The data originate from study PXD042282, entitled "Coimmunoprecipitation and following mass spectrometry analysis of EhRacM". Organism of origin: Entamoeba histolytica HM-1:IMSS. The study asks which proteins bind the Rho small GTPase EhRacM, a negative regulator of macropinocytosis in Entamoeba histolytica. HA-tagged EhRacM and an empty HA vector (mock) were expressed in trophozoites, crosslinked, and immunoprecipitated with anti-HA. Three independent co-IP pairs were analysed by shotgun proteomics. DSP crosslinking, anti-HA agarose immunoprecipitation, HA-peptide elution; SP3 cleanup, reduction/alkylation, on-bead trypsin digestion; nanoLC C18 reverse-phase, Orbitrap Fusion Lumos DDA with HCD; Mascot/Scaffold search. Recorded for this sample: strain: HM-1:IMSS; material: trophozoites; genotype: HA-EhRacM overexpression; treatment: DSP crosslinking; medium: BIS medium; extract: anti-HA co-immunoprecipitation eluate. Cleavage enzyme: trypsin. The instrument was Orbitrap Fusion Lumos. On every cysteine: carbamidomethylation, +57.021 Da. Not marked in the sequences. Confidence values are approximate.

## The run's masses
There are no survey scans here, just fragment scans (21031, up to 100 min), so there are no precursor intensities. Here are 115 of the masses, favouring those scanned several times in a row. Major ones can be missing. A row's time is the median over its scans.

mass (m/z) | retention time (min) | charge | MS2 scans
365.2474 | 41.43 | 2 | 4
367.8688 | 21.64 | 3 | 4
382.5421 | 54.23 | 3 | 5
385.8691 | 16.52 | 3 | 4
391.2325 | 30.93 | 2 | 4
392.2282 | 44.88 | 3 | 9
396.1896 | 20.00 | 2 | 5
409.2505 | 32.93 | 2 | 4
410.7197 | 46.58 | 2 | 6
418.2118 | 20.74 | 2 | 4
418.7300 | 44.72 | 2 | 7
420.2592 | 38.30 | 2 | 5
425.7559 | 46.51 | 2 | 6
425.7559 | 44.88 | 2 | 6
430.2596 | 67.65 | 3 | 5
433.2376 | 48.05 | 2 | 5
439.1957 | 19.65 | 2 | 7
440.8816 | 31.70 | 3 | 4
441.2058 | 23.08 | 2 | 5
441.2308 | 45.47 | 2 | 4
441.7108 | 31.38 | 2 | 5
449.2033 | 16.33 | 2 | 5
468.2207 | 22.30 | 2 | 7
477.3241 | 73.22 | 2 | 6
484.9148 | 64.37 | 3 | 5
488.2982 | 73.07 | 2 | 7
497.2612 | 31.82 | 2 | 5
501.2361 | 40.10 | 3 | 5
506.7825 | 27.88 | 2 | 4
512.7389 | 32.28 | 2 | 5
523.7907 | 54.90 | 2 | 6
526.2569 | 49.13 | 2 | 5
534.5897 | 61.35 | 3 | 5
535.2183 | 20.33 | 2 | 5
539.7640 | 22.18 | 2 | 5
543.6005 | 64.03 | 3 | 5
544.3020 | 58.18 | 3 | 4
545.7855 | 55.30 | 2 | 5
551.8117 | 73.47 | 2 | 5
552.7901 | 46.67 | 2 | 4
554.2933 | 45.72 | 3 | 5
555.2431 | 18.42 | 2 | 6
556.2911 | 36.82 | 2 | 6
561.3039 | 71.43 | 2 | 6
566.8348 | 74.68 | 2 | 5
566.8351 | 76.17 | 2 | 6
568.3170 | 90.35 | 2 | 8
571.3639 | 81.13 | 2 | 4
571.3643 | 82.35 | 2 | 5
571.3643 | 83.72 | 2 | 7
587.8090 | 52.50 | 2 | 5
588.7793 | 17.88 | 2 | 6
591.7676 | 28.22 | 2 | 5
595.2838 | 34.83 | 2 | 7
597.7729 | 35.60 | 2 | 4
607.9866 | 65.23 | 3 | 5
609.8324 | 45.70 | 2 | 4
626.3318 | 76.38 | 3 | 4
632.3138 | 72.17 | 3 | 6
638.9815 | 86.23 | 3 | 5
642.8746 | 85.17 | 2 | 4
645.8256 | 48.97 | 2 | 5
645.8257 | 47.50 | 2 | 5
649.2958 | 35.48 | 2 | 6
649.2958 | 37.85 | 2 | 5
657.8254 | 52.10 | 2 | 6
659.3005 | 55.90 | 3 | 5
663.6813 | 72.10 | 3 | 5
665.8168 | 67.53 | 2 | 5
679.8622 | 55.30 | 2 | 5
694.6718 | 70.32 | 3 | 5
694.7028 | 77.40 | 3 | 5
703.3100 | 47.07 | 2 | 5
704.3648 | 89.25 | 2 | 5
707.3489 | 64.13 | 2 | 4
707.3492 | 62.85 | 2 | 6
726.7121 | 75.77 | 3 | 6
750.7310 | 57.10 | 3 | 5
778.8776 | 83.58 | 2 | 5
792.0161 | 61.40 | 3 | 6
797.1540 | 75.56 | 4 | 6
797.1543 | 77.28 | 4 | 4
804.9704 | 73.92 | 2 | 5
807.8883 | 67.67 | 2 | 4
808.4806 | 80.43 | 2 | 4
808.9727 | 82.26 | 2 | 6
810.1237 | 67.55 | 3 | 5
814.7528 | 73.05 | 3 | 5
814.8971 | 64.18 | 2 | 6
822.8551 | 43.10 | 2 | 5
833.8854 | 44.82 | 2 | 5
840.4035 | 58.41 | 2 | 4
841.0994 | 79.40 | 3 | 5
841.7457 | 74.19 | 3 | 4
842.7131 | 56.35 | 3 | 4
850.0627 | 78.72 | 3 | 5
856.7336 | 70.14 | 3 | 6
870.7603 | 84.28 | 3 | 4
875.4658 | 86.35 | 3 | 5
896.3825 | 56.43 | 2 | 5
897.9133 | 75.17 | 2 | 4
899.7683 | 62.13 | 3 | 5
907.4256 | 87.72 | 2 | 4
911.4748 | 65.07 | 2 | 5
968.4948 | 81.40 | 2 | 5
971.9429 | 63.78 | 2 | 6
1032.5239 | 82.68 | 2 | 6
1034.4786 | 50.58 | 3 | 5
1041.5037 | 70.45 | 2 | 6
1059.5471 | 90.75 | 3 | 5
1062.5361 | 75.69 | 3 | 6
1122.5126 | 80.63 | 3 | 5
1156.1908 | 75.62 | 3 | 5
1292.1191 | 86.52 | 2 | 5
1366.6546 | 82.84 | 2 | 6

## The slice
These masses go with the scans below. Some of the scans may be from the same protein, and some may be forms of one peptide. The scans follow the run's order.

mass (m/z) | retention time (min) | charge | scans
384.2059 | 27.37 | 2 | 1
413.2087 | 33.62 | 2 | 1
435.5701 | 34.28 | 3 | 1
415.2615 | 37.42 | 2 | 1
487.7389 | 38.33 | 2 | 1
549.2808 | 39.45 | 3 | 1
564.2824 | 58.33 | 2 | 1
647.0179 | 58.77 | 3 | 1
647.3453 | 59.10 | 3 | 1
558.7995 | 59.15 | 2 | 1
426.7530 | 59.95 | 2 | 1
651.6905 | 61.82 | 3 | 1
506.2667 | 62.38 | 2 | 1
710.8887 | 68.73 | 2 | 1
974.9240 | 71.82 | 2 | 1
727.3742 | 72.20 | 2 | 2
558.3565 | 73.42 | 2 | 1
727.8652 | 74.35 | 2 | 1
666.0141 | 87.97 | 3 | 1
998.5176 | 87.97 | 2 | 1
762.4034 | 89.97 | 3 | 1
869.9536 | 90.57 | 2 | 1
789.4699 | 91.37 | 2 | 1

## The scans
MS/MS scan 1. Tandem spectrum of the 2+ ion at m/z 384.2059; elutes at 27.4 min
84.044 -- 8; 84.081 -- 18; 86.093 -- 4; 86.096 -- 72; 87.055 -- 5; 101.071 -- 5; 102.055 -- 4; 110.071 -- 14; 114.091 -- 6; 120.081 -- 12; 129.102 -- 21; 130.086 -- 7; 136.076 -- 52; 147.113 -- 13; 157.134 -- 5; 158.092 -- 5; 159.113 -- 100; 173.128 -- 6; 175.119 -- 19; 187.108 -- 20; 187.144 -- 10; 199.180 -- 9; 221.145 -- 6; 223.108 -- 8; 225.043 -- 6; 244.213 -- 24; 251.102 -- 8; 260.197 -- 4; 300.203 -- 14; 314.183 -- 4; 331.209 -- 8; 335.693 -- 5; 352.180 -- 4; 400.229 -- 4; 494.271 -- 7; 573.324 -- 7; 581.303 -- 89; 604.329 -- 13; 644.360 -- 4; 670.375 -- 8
What each peak is: {"159.113": "a2", "581.303": "y5", "136.076": "Y immonium", "187.108": "b2", "175.119": "y1", "223.108": "internal SY-CO", "331.209": "y3", "251.102": "internal SY", "494.271": "y4", "158.092": "y1-NH3", "314.183": "y3-NH3"}
Match: SVSYVGR
Match confidence: 95%
Source protein: RhoGAP domain containing protein (EHI_153150, C4LSA7)

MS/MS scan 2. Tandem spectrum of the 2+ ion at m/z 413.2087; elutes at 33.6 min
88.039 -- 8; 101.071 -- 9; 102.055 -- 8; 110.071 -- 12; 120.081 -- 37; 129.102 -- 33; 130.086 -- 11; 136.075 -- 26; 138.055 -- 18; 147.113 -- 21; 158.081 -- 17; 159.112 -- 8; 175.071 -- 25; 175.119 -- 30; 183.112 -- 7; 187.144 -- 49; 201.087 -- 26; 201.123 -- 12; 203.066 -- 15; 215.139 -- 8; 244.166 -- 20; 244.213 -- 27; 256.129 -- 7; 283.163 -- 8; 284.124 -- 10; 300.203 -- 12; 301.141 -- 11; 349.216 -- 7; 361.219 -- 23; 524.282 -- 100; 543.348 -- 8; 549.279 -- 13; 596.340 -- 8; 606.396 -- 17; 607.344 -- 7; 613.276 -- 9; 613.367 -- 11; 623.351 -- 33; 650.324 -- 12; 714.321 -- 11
What each peak is: {"524.282": "y4", "623.351": "y5", "175.119": "y1", "136.075": "Y immonium", "175.071": "a2", "361.219": "y3", "203.066": "b2", "284.124": "b3-H2O", "88.039": "a1"}
Match: DSVYSVR
Match confidence: 98%
Source protein: HEAT repeat domain containing protein (EHI_050150, C4LTQ2)

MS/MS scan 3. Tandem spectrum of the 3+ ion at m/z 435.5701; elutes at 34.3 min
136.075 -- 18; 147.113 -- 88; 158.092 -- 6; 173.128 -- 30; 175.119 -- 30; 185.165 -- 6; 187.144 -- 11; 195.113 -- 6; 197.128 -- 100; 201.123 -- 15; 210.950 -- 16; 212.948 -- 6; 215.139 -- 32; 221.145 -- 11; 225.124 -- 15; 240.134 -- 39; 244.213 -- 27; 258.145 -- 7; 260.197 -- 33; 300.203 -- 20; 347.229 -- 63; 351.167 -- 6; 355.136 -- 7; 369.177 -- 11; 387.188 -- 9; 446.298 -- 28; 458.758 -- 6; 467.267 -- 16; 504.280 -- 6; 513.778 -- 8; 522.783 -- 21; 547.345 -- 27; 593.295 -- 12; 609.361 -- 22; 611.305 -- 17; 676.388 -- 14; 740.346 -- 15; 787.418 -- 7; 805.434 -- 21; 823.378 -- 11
What each peak is: {"147.113": "y1", "347.229": "y3", "240.134": "internal EK-H2O", "260.197": "y2", "215.139": "a2", "173.128": "internal TV-CO", "446.298": "y4", "547.345": "y5", "522.783": "y9-H2O 2+", "805.434": "y7", "611.305": "b5-H2O", "467.267": "y8 2+", "740.346": "b6-H2O", "225.124": "b2-H2O", "201.123": "internal TV", "676.388": "y6", "369.177": "internal EKE-H2O", "387.188": "internal EKE", "787.418": "y7-H2O", "258.145": "internal EK", "458.758": "y8-NH3 2+"}
Match: EIEKEETVSIK
Match confidence: 99%
Source protein: HEAT repeat domain containing protein (EHI_050150, C4LTQ2)

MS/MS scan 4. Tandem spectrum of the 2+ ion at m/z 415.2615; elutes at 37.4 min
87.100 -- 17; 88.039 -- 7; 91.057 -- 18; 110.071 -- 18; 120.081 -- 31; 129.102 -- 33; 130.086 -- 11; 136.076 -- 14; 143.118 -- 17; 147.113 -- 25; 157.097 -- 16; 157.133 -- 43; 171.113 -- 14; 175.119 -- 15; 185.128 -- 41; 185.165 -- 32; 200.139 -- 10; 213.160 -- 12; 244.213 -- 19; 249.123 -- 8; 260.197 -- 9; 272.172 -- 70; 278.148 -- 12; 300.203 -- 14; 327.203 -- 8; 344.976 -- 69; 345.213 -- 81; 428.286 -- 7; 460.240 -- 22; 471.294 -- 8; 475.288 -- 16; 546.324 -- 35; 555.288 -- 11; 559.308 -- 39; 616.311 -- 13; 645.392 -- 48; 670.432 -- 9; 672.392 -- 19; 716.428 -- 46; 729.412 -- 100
What each peak is: {"645.392": "y6", "716.428": "y7", "157.133": "a2", "185.128": "b2", "546.324": "y5", "129.102": "y1-H2O", "147.113": "y1", "475.288": "y4", "130.086": "y1-NH3", "260.197": "y2"}
Match: IAVATNIK
Match confidence: 99%
Source protein: HEAT repeat domain containing protein (EHI_050150, C4LTQ2)

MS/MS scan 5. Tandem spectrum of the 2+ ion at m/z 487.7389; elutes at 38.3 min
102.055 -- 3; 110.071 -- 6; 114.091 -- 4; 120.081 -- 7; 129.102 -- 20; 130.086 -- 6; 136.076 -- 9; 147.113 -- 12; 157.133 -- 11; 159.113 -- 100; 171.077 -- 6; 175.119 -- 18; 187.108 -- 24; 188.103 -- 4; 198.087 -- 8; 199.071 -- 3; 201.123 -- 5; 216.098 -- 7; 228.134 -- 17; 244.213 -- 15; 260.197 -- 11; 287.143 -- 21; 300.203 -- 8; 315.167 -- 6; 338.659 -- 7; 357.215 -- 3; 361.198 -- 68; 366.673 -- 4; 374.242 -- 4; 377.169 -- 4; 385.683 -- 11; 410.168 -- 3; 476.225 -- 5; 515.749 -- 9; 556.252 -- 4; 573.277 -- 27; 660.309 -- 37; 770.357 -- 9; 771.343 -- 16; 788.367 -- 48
What each peak is: {"159.113": "a2", "361.198": "y2", "788.367": "y6", "660.309": "y5", "573.277": "y4", "187.108": "b2", "287.143": "y4 2+", "175.119": "y1", "228.134": "internal VQ", "771.343": "y6-NH3", "385.683": "y6-H2O 2+", "770.357": "y6-H2O", "198.087": "internal QS-H2O", "216.098": "internal QS", "315.167": "b3", "476.225": "y3", "188.103": "internal QS-CO", "556.252": "y4-NH3"}
Match: SVQSPDWR
Match confidence: 99%
Source protein: HEAT repeat domain containing protein (EHI_050150, C4LTQ2)

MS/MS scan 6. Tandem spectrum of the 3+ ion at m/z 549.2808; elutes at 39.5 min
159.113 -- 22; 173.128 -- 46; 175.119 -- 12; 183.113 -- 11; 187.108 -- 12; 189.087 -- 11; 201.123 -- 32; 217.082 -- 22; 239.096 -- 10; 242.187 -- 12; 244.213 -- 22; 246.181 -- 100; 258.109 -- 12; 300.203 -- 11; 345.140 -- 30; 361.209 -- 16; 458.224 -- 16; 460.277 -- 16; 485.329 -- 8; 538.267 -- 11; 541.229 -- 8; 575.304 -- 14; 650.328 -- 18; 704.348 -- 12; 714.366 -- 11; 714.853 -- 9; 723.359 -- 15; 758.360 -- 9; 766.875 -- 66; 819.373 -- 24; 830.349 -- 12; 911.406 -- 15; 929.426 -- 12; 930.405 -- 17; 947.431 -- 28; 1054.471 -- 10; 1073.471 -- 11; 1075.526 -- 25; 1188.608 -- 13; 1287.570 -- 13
What each peak is: {"246.181": "y2", "766.875": "y13 2+", "173.128": "a2", "201.123": "b2", "345.140": "internal SEQ", "947.431": "y8", "1075.526": "y9", "819.373": "y7", "217.082": "internal SE", "650.328": "y11-NH3 2+", "930.405": "y8-NH3", "458.224": "b4", "361.209": "y3", "460.277": "y4", "723.359": "y12 2+", "575.304": "y5", "1188.608": "y10", "704.348": "y6", "929.426": "y8-H2O", "242.187": "internal LK", "258.109": "internal EQ", "189.087": "internal SE-CO", "538.267": "y9 2+", "183.113": "b2-H2O", "758.360": "y13-NH3 2+"}
Match: LSEQLKQDEDVDVK
Match confidence: 99%
Source protein: HEAT repeat domain containing protein (EHI_050150, C4LTQ2)

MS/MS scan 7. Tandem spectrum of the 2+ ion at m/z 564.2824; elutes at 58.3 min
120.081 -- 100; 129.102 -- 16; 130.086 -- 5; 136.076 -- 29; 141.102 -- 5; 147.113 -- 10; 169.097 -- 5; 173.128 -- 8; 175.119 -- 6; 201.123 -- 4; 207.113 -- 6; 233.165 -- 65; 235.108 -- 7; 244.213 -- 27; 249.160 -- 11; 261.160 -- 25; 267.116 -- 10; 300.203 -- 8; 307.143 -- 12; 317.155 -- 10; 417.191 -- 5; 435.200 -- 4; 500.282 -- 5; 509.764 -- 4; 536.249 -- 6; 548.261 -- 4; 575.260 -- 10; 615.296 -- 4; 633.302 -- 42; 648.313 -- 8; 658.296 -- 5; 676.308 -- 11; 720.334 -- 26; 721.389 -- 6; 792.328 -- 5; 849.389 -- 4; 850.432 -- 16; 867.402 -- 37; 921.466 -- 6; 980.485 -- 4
What each peak is: {"120.081": "F immonium", "233.165": "a2", "633.302": "y5", "867.402": "y7", "720.334": "y6", "261.160": "b2", "129.102": "y1-H2O", "307.143": "y2", "147.113": "y1", "317.155": "y5 2+", "235.108": "internal FS", "207.113": "internal FS-CO", "536.249": "y4", "130.086": "y1-NH3", "417.191": "y3-H2O", "849.389": "y7-H2O", "435.200": "y3", "615.296": "y5-H2O", "980.485": "y8"}
Match: FLFSPTQCK
Match confidence: 99%
Source protein: HEAT repeat domain containing protein (EHI_050150, C4LTQ2)

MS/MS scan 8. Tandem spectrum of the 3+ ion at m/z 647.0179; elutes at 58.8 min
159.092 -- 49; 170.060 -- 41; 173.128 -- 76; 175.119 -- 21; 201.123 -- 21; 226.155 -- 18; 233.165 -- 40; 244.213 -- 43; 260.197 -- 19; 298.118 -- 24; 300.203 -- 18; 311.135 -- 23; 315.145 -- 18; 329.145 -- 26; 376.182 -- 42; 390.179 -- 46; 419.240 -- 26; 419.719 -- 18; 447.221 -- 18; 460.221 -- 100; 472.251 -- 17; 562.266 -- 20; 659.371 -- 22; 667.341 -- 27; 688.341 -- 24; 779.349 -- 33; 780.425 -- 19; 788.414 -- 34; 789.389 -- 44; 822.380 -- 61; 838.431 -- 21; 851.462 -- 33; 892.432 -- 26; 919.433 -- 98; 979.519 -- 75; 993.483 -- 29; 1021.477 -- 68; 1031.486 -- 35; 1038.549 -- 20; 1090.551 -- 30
What each peak is: {"173.128": "a2", "788.414": "y7", "659.371": "y6", "201.123": "b2", "1038.549": "b10", "447.221": "y4"}
Match: SIPKPIASEDIELVNGEK
Match confidence: 90%
Source protein: HEAT repeat domain containing protein (EHI_050150, C4LTQ2)

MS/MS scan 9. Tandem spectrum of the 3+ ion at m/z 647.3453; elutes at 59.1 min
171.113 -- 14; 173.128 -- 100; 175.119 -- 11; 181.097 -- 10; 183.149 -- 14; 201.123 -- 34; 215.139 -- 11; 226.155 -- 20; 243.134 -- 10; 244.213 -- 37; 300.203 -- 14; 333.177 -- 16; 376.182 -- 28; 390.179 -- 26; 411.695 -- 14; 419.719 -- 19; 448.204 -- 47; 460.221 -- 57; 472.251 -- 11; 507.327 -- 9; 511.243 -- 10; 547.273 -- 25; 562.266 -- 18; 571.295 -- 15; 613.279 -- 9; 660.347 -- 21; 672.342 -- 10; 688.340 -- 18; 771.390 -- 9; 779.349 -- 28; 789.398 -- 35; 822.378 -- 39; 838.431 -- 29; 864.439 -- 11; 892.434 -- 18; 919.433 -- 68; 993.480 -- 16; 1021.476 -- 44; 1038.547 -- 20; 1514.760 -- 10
Compared with scan 8, the neutral mass is about 0.98 Da heavier. Recurring here: that scan's b2 and b10. Shifted by that mass: scan 8's y4 to 448.204, y7 to 789.398.
What each peak is: {"173.128": "a2", "448.204": "y4", "789.398": "y7", "201.123": "b2", "547.273": "y5", "1038.547": "b10", "333.177": "y3", "1514.760": "y14", "613.279": "internal PIASED", "771.390": "y7-H2O", "507.327": "internal PKPIA"}
Match: SIPKPIASEDIELVN(deam)GEK
Match confidence: 90%
Source protein: HEAT repeat domain containing protein (EHI_050150, C4LTQ2)

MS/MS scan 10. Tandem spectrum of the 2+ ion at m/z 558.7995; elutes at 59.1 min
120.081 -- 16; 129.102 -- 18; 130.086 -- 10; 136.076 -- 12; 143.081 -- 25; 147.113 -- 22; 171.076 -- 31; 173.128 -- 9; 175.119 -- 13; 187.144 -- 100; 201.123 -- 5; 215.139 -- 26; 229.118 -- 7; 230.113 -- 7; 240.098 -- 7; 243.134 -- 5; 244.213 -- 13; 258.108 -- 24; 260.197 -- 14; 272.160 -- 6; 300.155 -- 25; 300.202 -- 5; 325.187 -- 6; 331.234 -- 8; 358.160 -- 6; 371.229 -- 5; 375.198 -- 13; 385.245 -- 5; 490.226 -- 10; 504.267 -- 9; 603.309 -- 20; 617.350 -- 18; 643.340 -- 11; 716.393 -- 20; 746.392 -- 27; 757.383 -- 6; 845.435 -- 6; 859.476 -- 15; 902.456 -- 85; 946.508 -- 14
What each peak is: {"187.144": "a2", "902.456": "y8", "215.139": "b2", "300.155": "internal LGE", "716.393": "y6", "603.309": "y5", "375.198": "y3", "175.119": "y1", "490.226": "y4", "229.118": "internal LD", "845.435": "y7", "272.160": "b3", "243.134": "internal EI", "201.123": "internal LD-CO"}
Match: TLGEILDAER
Match confidence: 99%
Source protein: RhoGAP domain containing protein (EHI_153150, C4LSA7)

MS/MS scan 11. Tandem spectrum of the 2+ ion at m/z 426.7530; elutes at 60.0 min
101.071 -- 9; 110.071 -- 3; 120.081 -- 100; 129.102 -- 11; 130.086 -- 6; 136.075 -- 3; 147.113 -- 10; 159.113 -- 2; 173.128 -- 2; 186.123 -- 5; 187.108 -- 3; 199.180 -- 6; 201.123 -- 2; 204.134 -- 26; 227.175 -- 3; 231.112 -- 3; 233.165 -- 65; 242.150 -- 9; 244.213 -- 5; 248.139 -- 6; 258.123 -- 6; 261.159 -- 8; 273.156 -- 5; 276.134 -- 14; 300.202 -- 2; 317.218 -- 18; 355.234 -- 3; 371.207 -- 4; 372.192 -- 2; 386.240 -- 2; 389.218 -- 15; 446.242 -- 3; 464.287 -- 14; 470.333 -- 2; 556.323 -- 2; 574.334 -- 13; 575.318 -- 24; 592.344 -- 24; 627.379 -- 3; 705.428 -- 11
What each peak is: {"120.081": "F immonium", "233.165": "a2", "204.134": "y2", "592.344": "y5", "575.318": "y5-NH3", "317.218": "y3", "389.218": "b3", "464.287": "y4", "276.134": "internal QF", "129.102": "y1-H2O", "705.428": "y6", "147.113": "y1", "101.071": "Q immonium", "242.150": "internal IQ", "261.159": "b2", "248.139": "internal QF-CO", "130.086": "y1-NH3", "186.123": "y2-H2O", "371.207": "b3-H2O", "187.108": "y2-NH3", "446.242": "internal QFIG", "372.192": "b3-NH3"}
Match: FIQFIGK
Match confidence: 99%
Source protein: HEAT repeat domain containing protein (EHI_050150, C4LTQ2)

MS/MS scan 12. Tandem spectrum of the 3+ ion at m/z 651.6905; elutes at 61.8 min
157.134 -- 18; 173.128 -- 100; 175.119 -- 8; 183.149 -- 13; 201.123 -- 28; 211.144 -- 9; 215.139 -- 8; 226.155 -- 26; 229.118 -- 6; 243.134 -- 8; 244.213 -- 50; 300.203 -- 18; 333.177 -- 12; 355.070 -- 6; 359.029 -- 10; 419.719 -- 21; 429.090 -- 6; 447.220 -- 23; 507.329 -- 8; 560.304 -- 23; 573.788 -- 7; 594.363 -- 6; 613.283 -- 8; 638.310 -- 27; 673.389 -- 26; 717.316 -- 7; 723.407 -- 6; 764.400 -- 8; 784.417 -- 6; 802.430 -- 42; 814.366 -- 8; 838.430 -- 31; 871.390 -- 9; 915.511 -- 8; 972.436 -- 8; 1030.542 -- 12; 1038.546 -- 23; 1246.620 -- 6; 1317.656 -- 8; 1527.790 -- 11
What each peak is: {"173.128": "a2", "802.430": "y7", "201.123": "b2", "226.155": "internal PK", "673.389": "y6", "1038.546": "b10", "447.220": "y4", "560.304": "y5", "183.149": "internal IP-CO", "1030.542": "y9", "333.177": "y3", "1527.790": "y14", "211.144": "internal IP", "243.134": "internal IE", "764.400": "y14 2+", "915.511": "y8", "613.283": "internal PIASED", "507.329": "internal PKPIA", "215.139": "internal IE-CO", "1317.656": "y12", "594.363": "internal PKPIAS", "1246.620": "y11", "229.118": "internal DI", "784.417": "y7-H2O"}
Match: SIPKPIASEDIELINGEK
Match confidence: 99%
Source protein: a variant or close relative of HEAT repeat domain containing protein (EHI_050150, C4LTQ2)

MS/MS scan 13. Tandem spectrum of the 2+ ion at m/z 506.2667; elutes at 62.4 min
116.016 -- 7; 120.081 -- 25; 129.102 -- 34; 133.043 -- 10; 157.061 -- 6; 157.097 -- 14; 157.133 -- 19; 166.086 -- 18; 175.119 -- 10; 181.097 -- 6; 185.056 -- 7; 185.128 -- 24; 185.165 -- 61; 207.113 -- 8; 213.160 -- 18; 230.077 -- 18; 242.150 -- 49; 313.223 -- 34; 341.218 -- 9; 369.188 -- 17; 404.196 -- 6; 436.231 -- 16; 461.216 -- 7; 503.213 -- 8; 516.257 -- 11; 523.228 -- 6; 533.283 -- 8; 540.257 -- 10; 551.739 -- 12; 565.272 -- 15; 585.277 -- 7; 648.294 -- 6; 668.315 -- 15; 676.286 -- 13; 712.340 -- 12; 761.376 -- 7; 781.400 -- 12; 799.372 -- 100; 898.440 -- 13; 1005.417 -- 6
What each peak is: {"799.372": "y7", "185.165": "a2", "120.081": "F immonium", "213.160": "b2", "436.231": "y4", "565.272": "y5", "898.440": "y8", "712.340": "y6", "175.119": "y1"}
Match: IVSFEGFGR
Match confidence: 99%
Source protein: HEAT repeat domain containing protein (EHI_050150, C4LTQ2)

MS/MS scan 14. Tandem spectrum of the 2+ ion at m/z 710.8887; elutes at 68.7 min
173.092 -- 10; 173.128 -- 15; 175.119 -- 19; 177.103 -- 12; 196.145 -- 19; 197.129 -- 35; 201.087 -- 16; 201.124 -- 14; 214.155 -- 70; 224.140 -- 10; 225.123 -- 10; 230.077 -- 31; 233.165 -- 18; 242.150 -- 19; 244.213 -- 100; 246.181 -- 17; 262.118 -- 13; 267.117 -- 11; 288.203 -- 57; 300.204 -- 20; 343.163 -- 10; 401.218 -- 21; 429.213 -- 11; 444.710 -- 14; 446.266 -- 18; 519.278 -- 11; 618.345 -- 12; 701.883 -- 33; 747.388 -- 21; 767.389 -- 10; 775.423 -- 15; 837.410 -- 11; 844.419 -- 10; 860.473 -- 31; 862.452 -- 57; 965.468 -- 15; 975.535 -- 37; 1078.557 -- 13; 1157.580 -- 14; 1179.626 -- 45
What each peak is: {"214.155": "a2", "862.452": "y8", "1179.626": "y11", "975.535": "y9", "701.883": "precursor-H2O 2+", "242.150": "b2", "446.266": "y4", "246.181": "y2", "775.423": "y7", "1157.580": "b11-H2O", "429.213": "b4-NH3", "844.419": "b8-H2O", "225.123": "b2-NH3", "224.140": "b2-H2O"}
Match: QIGFISSEIAEVK
Match confidence: 99%
Source protein: RhoGAP domain containing protein (EHI_153150, C4LSA7)
Looks chimeric with: DNIIQYVDGVER [z=2] - y1 175.119, b2 230.077, b3 343.163, y7 837.410, y8 965.468, y9 1078.557

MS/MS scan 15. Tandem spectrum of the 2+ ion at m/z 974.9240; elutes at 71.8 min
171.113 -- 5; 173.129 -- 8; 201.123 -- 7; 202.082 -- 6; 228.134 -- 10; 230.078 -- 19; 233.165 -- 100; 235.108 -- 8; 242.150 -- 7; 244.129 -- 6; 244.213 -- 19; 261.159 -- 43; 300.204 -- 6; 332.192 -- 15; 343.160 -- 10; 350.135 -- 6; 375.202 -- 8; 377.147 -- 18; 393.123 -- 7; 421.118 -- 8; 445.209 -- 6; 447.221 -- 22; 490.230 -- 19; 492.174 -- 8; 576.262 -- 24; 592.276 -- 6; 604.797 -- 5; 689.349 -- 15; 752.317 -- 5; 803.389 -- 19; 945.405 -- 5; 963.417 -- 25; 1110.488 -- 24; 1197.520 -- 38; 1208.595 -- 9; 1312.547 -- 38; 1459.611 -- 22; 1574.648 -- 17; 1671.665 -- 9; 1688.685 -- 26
What each peak is: {"233.165": "a2", "261.159": "b2", "1312.547": "y11", "1197.520": "y10", "1688.685": "b14", "963.417": "y8", "576.262": "y5", "1110.488": "y9", "1459.611": "y12", "447.221": "y4", "490.230": "b4", "803.389": "y7", "230.078": "internal ND", "377.147": "internal NDF", "1574.648": "y13", "689.349": "y6", "332.192": "y3", "343.160": "internal IND", "228.134": "internal IN", "1671.665": "b14-NH3", "375.202": "b3", "492.174": "internal NDFD", "235.108": "internal SF", "202.082": "internal ND-CO", "244.129": "y2-NH3", "350.135": "internal FDS", "752.317": "b6", "945.405": "y8-H2O"}
Match: FINDFDSFCNLEDANK
Match confidence: 99%
Source protein: HEAT repeat domain containing protein (EHI_050150, C4LTQ2)

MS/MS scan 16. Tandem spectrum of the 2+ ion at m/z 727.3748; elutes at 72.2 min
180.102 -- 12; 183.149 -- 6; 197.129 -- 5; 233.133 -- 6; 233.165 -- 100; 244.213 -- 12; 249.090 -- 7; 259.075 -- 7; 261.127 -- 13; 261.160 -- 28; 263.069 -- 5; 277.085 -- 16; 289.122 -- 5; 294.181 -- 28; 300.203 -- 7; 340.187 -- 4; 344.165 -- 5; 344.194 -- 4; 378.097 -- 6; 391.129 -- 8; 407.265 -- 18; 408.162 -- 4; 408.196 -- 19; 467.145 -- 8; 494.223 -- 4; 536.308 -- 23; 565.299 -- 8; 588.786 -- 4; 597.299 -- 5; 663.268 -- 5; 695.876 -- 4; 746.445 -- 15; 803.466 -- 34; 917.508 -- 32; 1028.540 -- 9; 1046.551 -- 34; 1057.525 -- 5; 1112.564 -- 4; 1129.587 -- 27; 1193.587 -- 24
What each peak is: {"233.165": "a2", "1046.551": "y9", "803.466": "y7", "917.508": "y8", "261.160": "b2", "294.181": "y2", "1129.587": "y10-CH4SO", "1193.587": "y10", "536.308": "y4", "408.196": "b3", "407.265": "y3", "277.085": "internal M(ox)E", "746.445": "y6", "261.127": "internal IM(ox)", "1028.540": "y9-H2O", "391.129": "internal M(ox)EN", "565.299": "y10-CH4SO 2+", "249.090": "internal M(ox)E-CO", "259.075": "internal M(ox)E-H2O", "233.133": "internal IM(ox)-CO", "597.299": "y10 2+", "340.187": "internal PIE", "588.786": "y10-NH3 2+"}
Match: FIM(ox)ENGPIELFK
Match confidence: 99%
Source protein: HEAT repeat domain containing protein (EHI_050150, C4LTQ2)

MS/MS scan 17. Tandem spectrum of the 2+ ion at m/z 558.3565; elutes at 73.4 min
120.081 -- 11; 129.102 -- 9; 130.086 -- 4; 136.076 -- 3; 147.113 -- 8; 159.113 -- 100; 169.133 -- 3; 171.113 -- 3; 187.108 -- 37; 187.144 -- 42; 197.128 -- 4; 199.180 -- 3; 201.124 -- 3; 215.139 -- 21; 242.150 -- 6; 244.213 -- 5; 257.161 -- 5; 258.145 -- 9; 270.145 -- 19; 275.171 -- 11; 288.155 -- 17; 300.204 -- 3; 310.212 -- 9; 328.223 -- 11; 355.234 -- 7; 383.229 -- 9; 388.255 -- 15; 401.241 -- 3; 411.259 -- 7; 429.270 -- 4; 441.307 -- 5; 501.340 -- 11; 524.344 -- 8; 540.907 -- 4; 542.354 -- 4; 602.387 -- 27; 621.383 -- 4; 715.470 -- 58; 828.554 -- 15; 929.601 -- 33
What each peak is: {"159.113": "a2", "715.470": "y6", "187.144": "internal TI-CO", "187.108": "b2", "929.601": "y8", "602.387": "y5", "215.139": "internal TI", "270.145": "b3-H2O", "288.155": "b3", "388.255": "y3", "828.554": "y7", "275.171": "y2", "328.223": "internal TII", "501.340": "y4", "383.229": "b4-H2O", "310.212": "internal TII-H2O", "258.145": "y2-NH3", "129.102": "y1-H2O", "147.113": "y1", "355.234": "internal LLQ", "242.150": "internal LQ", "257.161": "y2-H2O", "441.307": "internal IITL", "429.270": "internal TIIT", "197.128": "internal TI-H2O", "130.086": "y1-NH3", "401.241": "b4", "201.124": "internal VT"}
Match: SVTIITLLQK
Match confidence: 99%
Source protein: HEAT repeat domain containing protein (EHI_050150, C4LTQ2)

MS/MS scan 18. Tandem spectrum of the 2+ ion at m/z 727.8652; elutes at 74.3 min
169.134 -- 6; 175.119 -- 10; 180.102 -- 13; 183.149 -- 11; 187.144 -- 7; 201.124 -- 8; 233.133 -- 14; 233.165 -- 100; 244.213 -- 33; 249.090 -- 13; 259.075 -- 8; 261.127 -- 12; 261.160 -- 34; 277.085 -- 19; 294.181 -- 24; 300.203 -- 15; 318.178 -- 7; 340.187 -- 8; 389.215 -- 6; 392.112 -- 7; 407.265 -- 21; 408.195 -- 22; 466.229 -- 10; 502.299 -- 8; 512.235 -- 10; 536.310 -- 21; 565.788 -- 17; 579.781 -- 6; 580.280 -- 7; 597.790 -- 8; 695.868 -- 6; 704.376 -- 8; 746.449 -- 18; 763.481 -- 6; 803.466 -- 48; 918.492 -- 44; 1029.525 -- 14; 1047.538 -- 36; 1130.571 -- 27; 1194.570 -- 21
Relative to scan 16, the neutral mass is about 0.98 Da heavier. The peaks in common include that scan's b2, b3, y2, y3, y4, y6 and y7. Moved by the same mass, divided by the ion's charge: scan 16's y8 to 918.492, y9 to 1047.538, y10 to 1194.570, y10 2+ to 597.790.
What each peak is: {"233.165": "a2", "803.466": "y7", "918.492": "y8", "1047.538": "y9", "261.160": "b2", "1130.571": "y10-CH4SO", "294.181": "y2", "408.195": "b3", "1194.570": "y10", "407.265": "y3", "536.310": "y4", "277.085": "internal M(ox)E", "746.449": "y6", "565.788": "y10-CH4SO 2+", "1029.525": "y9-H2O", "233.133": "internal IM(ox)-CO", "249.090": "internal M(ox)E-CO", "261.127": "internal IM(ox)", "340.187": "internal PIE", "597.790": "y10 2+", "259.075": "internal M(ox)E-H2O", "392.112": "internal M(ox)EN(deam)", "695.868": "precursor-CH4SO 2+"}
Match: FIM(ox)EN(deam)GPIELFK
Match confidence: 99%
Source protein: HEAT repeat domain containing protein (EHI_050150, C4LTQ2)

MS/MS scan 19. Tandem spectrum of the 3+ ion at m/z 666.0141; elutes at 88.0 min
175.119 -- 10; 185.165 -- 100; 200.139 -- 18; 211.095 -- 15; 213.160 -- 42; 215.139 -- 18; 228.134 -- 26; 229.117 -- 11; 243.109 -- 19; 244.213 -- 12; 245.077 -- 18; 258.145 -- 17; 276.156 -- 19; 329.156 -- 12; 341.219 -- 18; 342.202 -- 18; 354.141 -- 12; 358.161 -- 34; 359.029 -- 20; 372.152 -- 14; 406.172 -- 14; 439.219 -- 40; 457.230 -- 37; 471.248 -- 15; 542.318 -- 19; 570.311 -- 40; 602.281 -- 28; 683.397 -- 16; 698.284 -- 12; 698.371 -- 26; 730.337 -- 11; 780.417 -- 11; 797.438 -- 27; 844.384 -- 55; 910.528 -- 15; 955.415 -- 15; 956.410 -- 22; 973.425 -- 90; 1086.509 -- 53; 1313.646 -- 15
What each peak is: {"185.165": "a2", "973.425": "y7", "844.384": "y6", "1086.509": "y8", "213.160": "b2", "570.311": "b5", "439.219": "y3", "457.230": "b4", "358.161": "internal IED", "602.281": "y4", "797.438": "b7", "228.134": "internal IN", "542.318": "a5", "276.156": "y2", "243.109": "internal NQ", "245.077": "internal ED", "200.139": "internal IN-CO", "342.202": "b3", "341.219": "internal IIN", "258.145": "y2-H2O", "683.397": "b6", "471.248": "internal IEDI", "910.528": "b8", "1313.646": "y10", "955.415": "y7-H2O", "406.172": "internal NQY", "372.152": "internal ENQ", "354.141": "internal ENQ-H2O", "730.337": "y5", "780.417": "b7-NH3", "229.117": "internal DI"}
Match: VIEDIINLLENQYYEK
Match confidence: 99%
Source protein: RhoGAP domain containing protein (EHI_153150, C4LSA7)

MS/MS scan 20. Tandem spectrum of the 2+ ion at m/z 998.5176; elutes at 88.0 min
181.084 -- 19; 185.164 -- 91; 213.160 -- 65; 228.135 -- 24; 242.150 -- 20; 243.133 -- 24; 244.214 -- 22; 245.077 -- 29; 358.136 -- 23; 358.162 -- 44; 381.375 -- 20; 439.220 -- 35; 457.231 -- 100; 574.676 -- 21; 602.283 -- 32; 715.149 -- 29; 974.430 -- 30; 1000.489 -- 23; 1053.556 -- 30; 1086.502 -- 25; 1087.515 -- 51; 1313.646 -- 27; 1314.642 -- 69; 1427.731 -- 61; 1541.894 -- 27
Same neutral mass as scan 19, in a different charge state and at about the same time. The peaks in common include that scan's b2, b4, y3, y4 and y10.
What each peak is: {"457.231": "b4", "185.164": "a2", "213.160": "b2", "358.162": "internal IED", "439.220": "y3", "602.283": "y4", "1313.646": "y10"}
Match: VIEDIINLLENQYYEK
Match confidence: 90%
Source protein: RhoGAP domain containing protein (EHI_153150, C4LSA7)

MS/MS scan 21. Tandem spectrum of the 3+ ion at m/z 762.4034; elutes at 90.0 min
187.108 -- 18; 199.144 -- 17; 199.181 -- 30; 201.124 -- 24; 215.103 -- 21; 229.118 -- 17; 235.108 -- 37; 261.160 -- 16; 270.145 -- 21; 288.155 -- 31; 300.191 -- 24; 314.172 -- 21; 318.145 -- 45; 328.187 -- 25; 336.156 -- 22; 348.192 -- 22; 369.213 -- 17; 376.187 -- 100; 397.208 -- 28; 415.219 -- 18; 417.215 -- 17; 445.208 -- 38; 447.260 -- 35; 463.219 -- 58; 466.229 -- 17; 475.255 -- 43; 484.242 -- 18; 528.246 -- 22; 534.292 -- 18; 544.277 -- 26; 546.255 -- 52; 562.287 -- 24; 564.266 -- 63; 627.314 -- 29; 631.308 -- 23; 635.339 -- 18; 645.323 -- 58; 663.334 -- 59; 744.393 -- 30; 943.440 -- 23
What each peak is: {"463.219": "y8-H2O 2+", "199.181": "a2", "943.440": "y8"}
Match: ILDAFSVLIEQIGNM(ox)AELHR
Match confidence: 60%
Source protein: RhoGAP domain containing protein (EHI_153150, C4LSA7), if the peptide is right

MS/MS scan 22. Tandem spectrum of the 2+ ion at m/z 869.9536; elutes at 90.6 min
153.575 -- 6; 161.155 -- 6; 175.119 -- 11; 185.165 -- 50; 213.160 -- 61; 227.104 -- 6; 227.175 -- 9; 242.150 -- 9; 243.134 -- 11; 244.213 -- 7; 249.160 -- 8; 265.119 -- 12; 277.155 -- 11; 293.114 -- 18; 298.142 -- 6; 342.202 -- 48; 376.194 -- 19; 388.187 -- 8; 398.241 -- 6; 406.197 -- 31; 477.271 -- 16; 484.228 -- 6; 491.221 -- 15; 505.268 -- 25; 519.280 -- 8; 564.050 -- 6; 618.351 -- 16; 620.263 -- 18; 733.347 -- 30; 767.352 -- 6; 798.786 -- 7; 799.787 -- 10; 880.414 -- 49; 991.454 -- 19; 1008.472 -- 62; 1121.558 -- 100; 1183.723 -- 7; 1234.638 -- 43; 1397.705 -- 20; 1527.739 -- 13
What each peak is: {"1121.558": "y9", "1008.472": "y8", "213.160": "b2", "185.165": "a2", "880.414": "y7", "342.202": "b3", "1234.638": "y10", "406.197": "internal LEY", "733.347": "y6", "505.268": "b4", "1397.705": "y11", "991.454": "y8-NH3", "376.194": "y3", "293.114": "internal EY", "620.263": "y5", "618.351": "b5", "477.271": "a4", "491.221": "y4", "265.119": "internal EY-CO", "243.134": "internal LE", "175.119": "y1", "277.155": "internal YI", "242.150": "internal IQ", "227.175": "internal II", "388.187": "internal LEY-H2O", "249.160": "internal YI-CO", "519.280": "internal LEYI"}
Match: VLEYIIQFIEDNSR
Match confidence: 99%
Source protein: HEAT repeat domain containing protein (EHI_050150, C4LTQ2)

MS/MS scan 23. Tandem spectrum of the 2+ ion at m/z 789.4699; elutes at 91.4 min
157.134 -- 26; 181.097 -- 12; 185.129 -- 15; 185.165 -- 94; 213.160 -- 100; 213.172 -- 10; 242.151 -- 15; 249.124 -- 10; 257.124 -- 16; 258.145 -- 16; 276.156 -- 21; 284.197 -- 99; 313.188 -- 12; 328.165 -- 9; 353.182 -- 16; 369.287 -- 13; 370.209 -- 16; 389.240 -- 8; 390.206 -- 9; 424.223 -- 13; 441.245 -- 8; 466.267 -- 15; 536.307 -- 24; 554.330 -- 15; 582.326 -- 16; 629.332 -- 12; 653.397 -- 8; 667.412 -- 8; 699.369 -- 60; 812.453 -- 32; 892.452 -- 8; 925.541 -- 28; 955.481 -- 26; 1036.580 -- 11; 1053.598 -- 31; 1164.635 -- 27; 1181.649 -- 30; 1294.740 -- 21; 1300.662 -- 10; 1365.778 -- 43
What each peak is: {"213.160": "b2", "284.197": "b3", "185.165": "a2", "699.369": "y5", "1365.778": "y11", "812.453": "y6", "1053.598": "y8", "1181.649": "y9", "925.541": "y7", "1164.635": "y9-NH3", "157.134": "internal IA-CO", "536.307": "y4", "1294.740": "y10", "276.156": "y2", "370.209": "internal IQQ", "582.326": "y9-H2O 2+", "257.124": "internal QQ", "258.145": "y2-H2O", "242.151": "internal IQ", "185.129": "internal IA", "424.223": "internal IYF", "313.188": "internal AIQ", "1036.580": "y8-NH3", "441.245": "internal AIQQ", "389.240": "y3", "653.397": "b6"}
Match: VIAIQQLIYFIEK
Match confidence: 99%
Source protein: HEAT repeat domain containing protein (EHI_050150, C4LTQ2)

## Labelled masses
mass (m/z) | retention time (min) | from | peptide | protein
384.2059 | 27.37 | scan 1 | SVSYVGR | RhoGAP domain containing protein (C4LSA7)
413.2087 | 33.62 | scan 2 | DSVYSVR | HEAT repeat domain containing protein (C4LTQ2)
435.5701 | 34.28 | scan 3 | EIEKEETVSIK | HEAT repeat domain containing protein (C4LTQ2)
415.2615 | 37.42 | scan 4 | IAVATNIK | HEAT repeat domain containing protein (C4LTQ2)
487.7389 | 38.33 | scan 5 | SVQSPDWR | HEAT repeat domain containing protein (C4LTQ2)
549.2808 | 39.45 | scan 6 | LSEQLKQDEDVDVK | HEAT repeat domain containing protein (C4LTQ2)
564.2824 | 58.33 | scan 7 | FLFSPTQCK | HEAT repeat domain containing protein (C4LTQ2)
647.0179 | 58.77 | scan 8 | SIPKPIASEDIELVNGEK | HEAT repeat domain containing protein (C4LTQ2)
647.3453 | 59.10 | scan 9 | SIPKPIASEDIELVN(deam)GEK | HEAT repeat domain containing protein (C4LTQ2)
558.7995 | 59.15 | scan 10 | TLGEILDAER | RhoGAP domain containing protein (C4LSA7)
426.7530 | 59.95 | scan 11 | FIQFIGK | HEAT repeat domain containing protein (C4LTQ2)
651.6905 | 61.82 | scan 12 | SIPKPIASEDIELINGEK | a variant or close relative of HEAT repeat domain containing protein (C4LTQ2)
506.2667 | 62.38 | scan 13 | IVSFEGFGR | HEAT repeat domain containing protein (C4LTQ2)
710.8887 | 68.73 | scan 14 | QIGFISSEIAEVK | RhoGAP domain containing protein (C4LSA7)
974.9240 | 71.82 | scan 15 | FINDFDSFCNLEDANK | HEAT repeat domain containing protein (C4LTQ2)
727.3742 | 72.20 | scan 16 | FIM(ox)ENGPIELFK | HEAT repeat domain containing protein (C4LTQ2)
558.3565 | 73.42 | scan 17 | SVTIITLLQK | HEAT repeat domain containing protein (C4LTQ2)
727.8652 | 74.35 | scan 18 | FIM(ox)EN(deam)GPIELFK | HEAT repeat domain containing protein (C4LTQ2)
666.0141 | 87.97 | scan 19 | VIEDIINLLENQYYEK | RhoGAP domain containing protein (C4LSA7)
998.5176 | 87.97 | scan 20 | VIEDIINLLENQYYEK | RhoGAP domain containing protein (C4LSA7)
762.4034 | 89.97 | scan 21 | ILDAFSVLIEQIGNM(ox)AELHR (uncertain) | RhoGAP domain containing protein (C4LSA7), if the peptide is right
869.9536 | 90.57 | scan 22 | VLEYIIQFIEDNSR | HEAT repeat domain containing protein (C4LTQ2)
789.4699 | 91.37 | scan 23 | VIAIQQLIYFIEK | HEAT repeat domain containing protein (C4LTQ2)

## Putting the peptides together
- Scans 1, 10, 14, 19 and 20: 4 peptides of RhoGAP domain containing protein (EHI_153150, C4LSA7). These scans cover residues 114-126, 207-223 and 232-247 of its 548 residues. Scan 21 may belong here too.
- Scans 2, 3, 4, 5, 6, 7, 8, 9, 11, 12, 13, 15, 16, 17, 18, 22 and 23: 15 peptides of HEAT repeat domain containing protein (EHI_050150, C4LTQ2) or of its close relatives.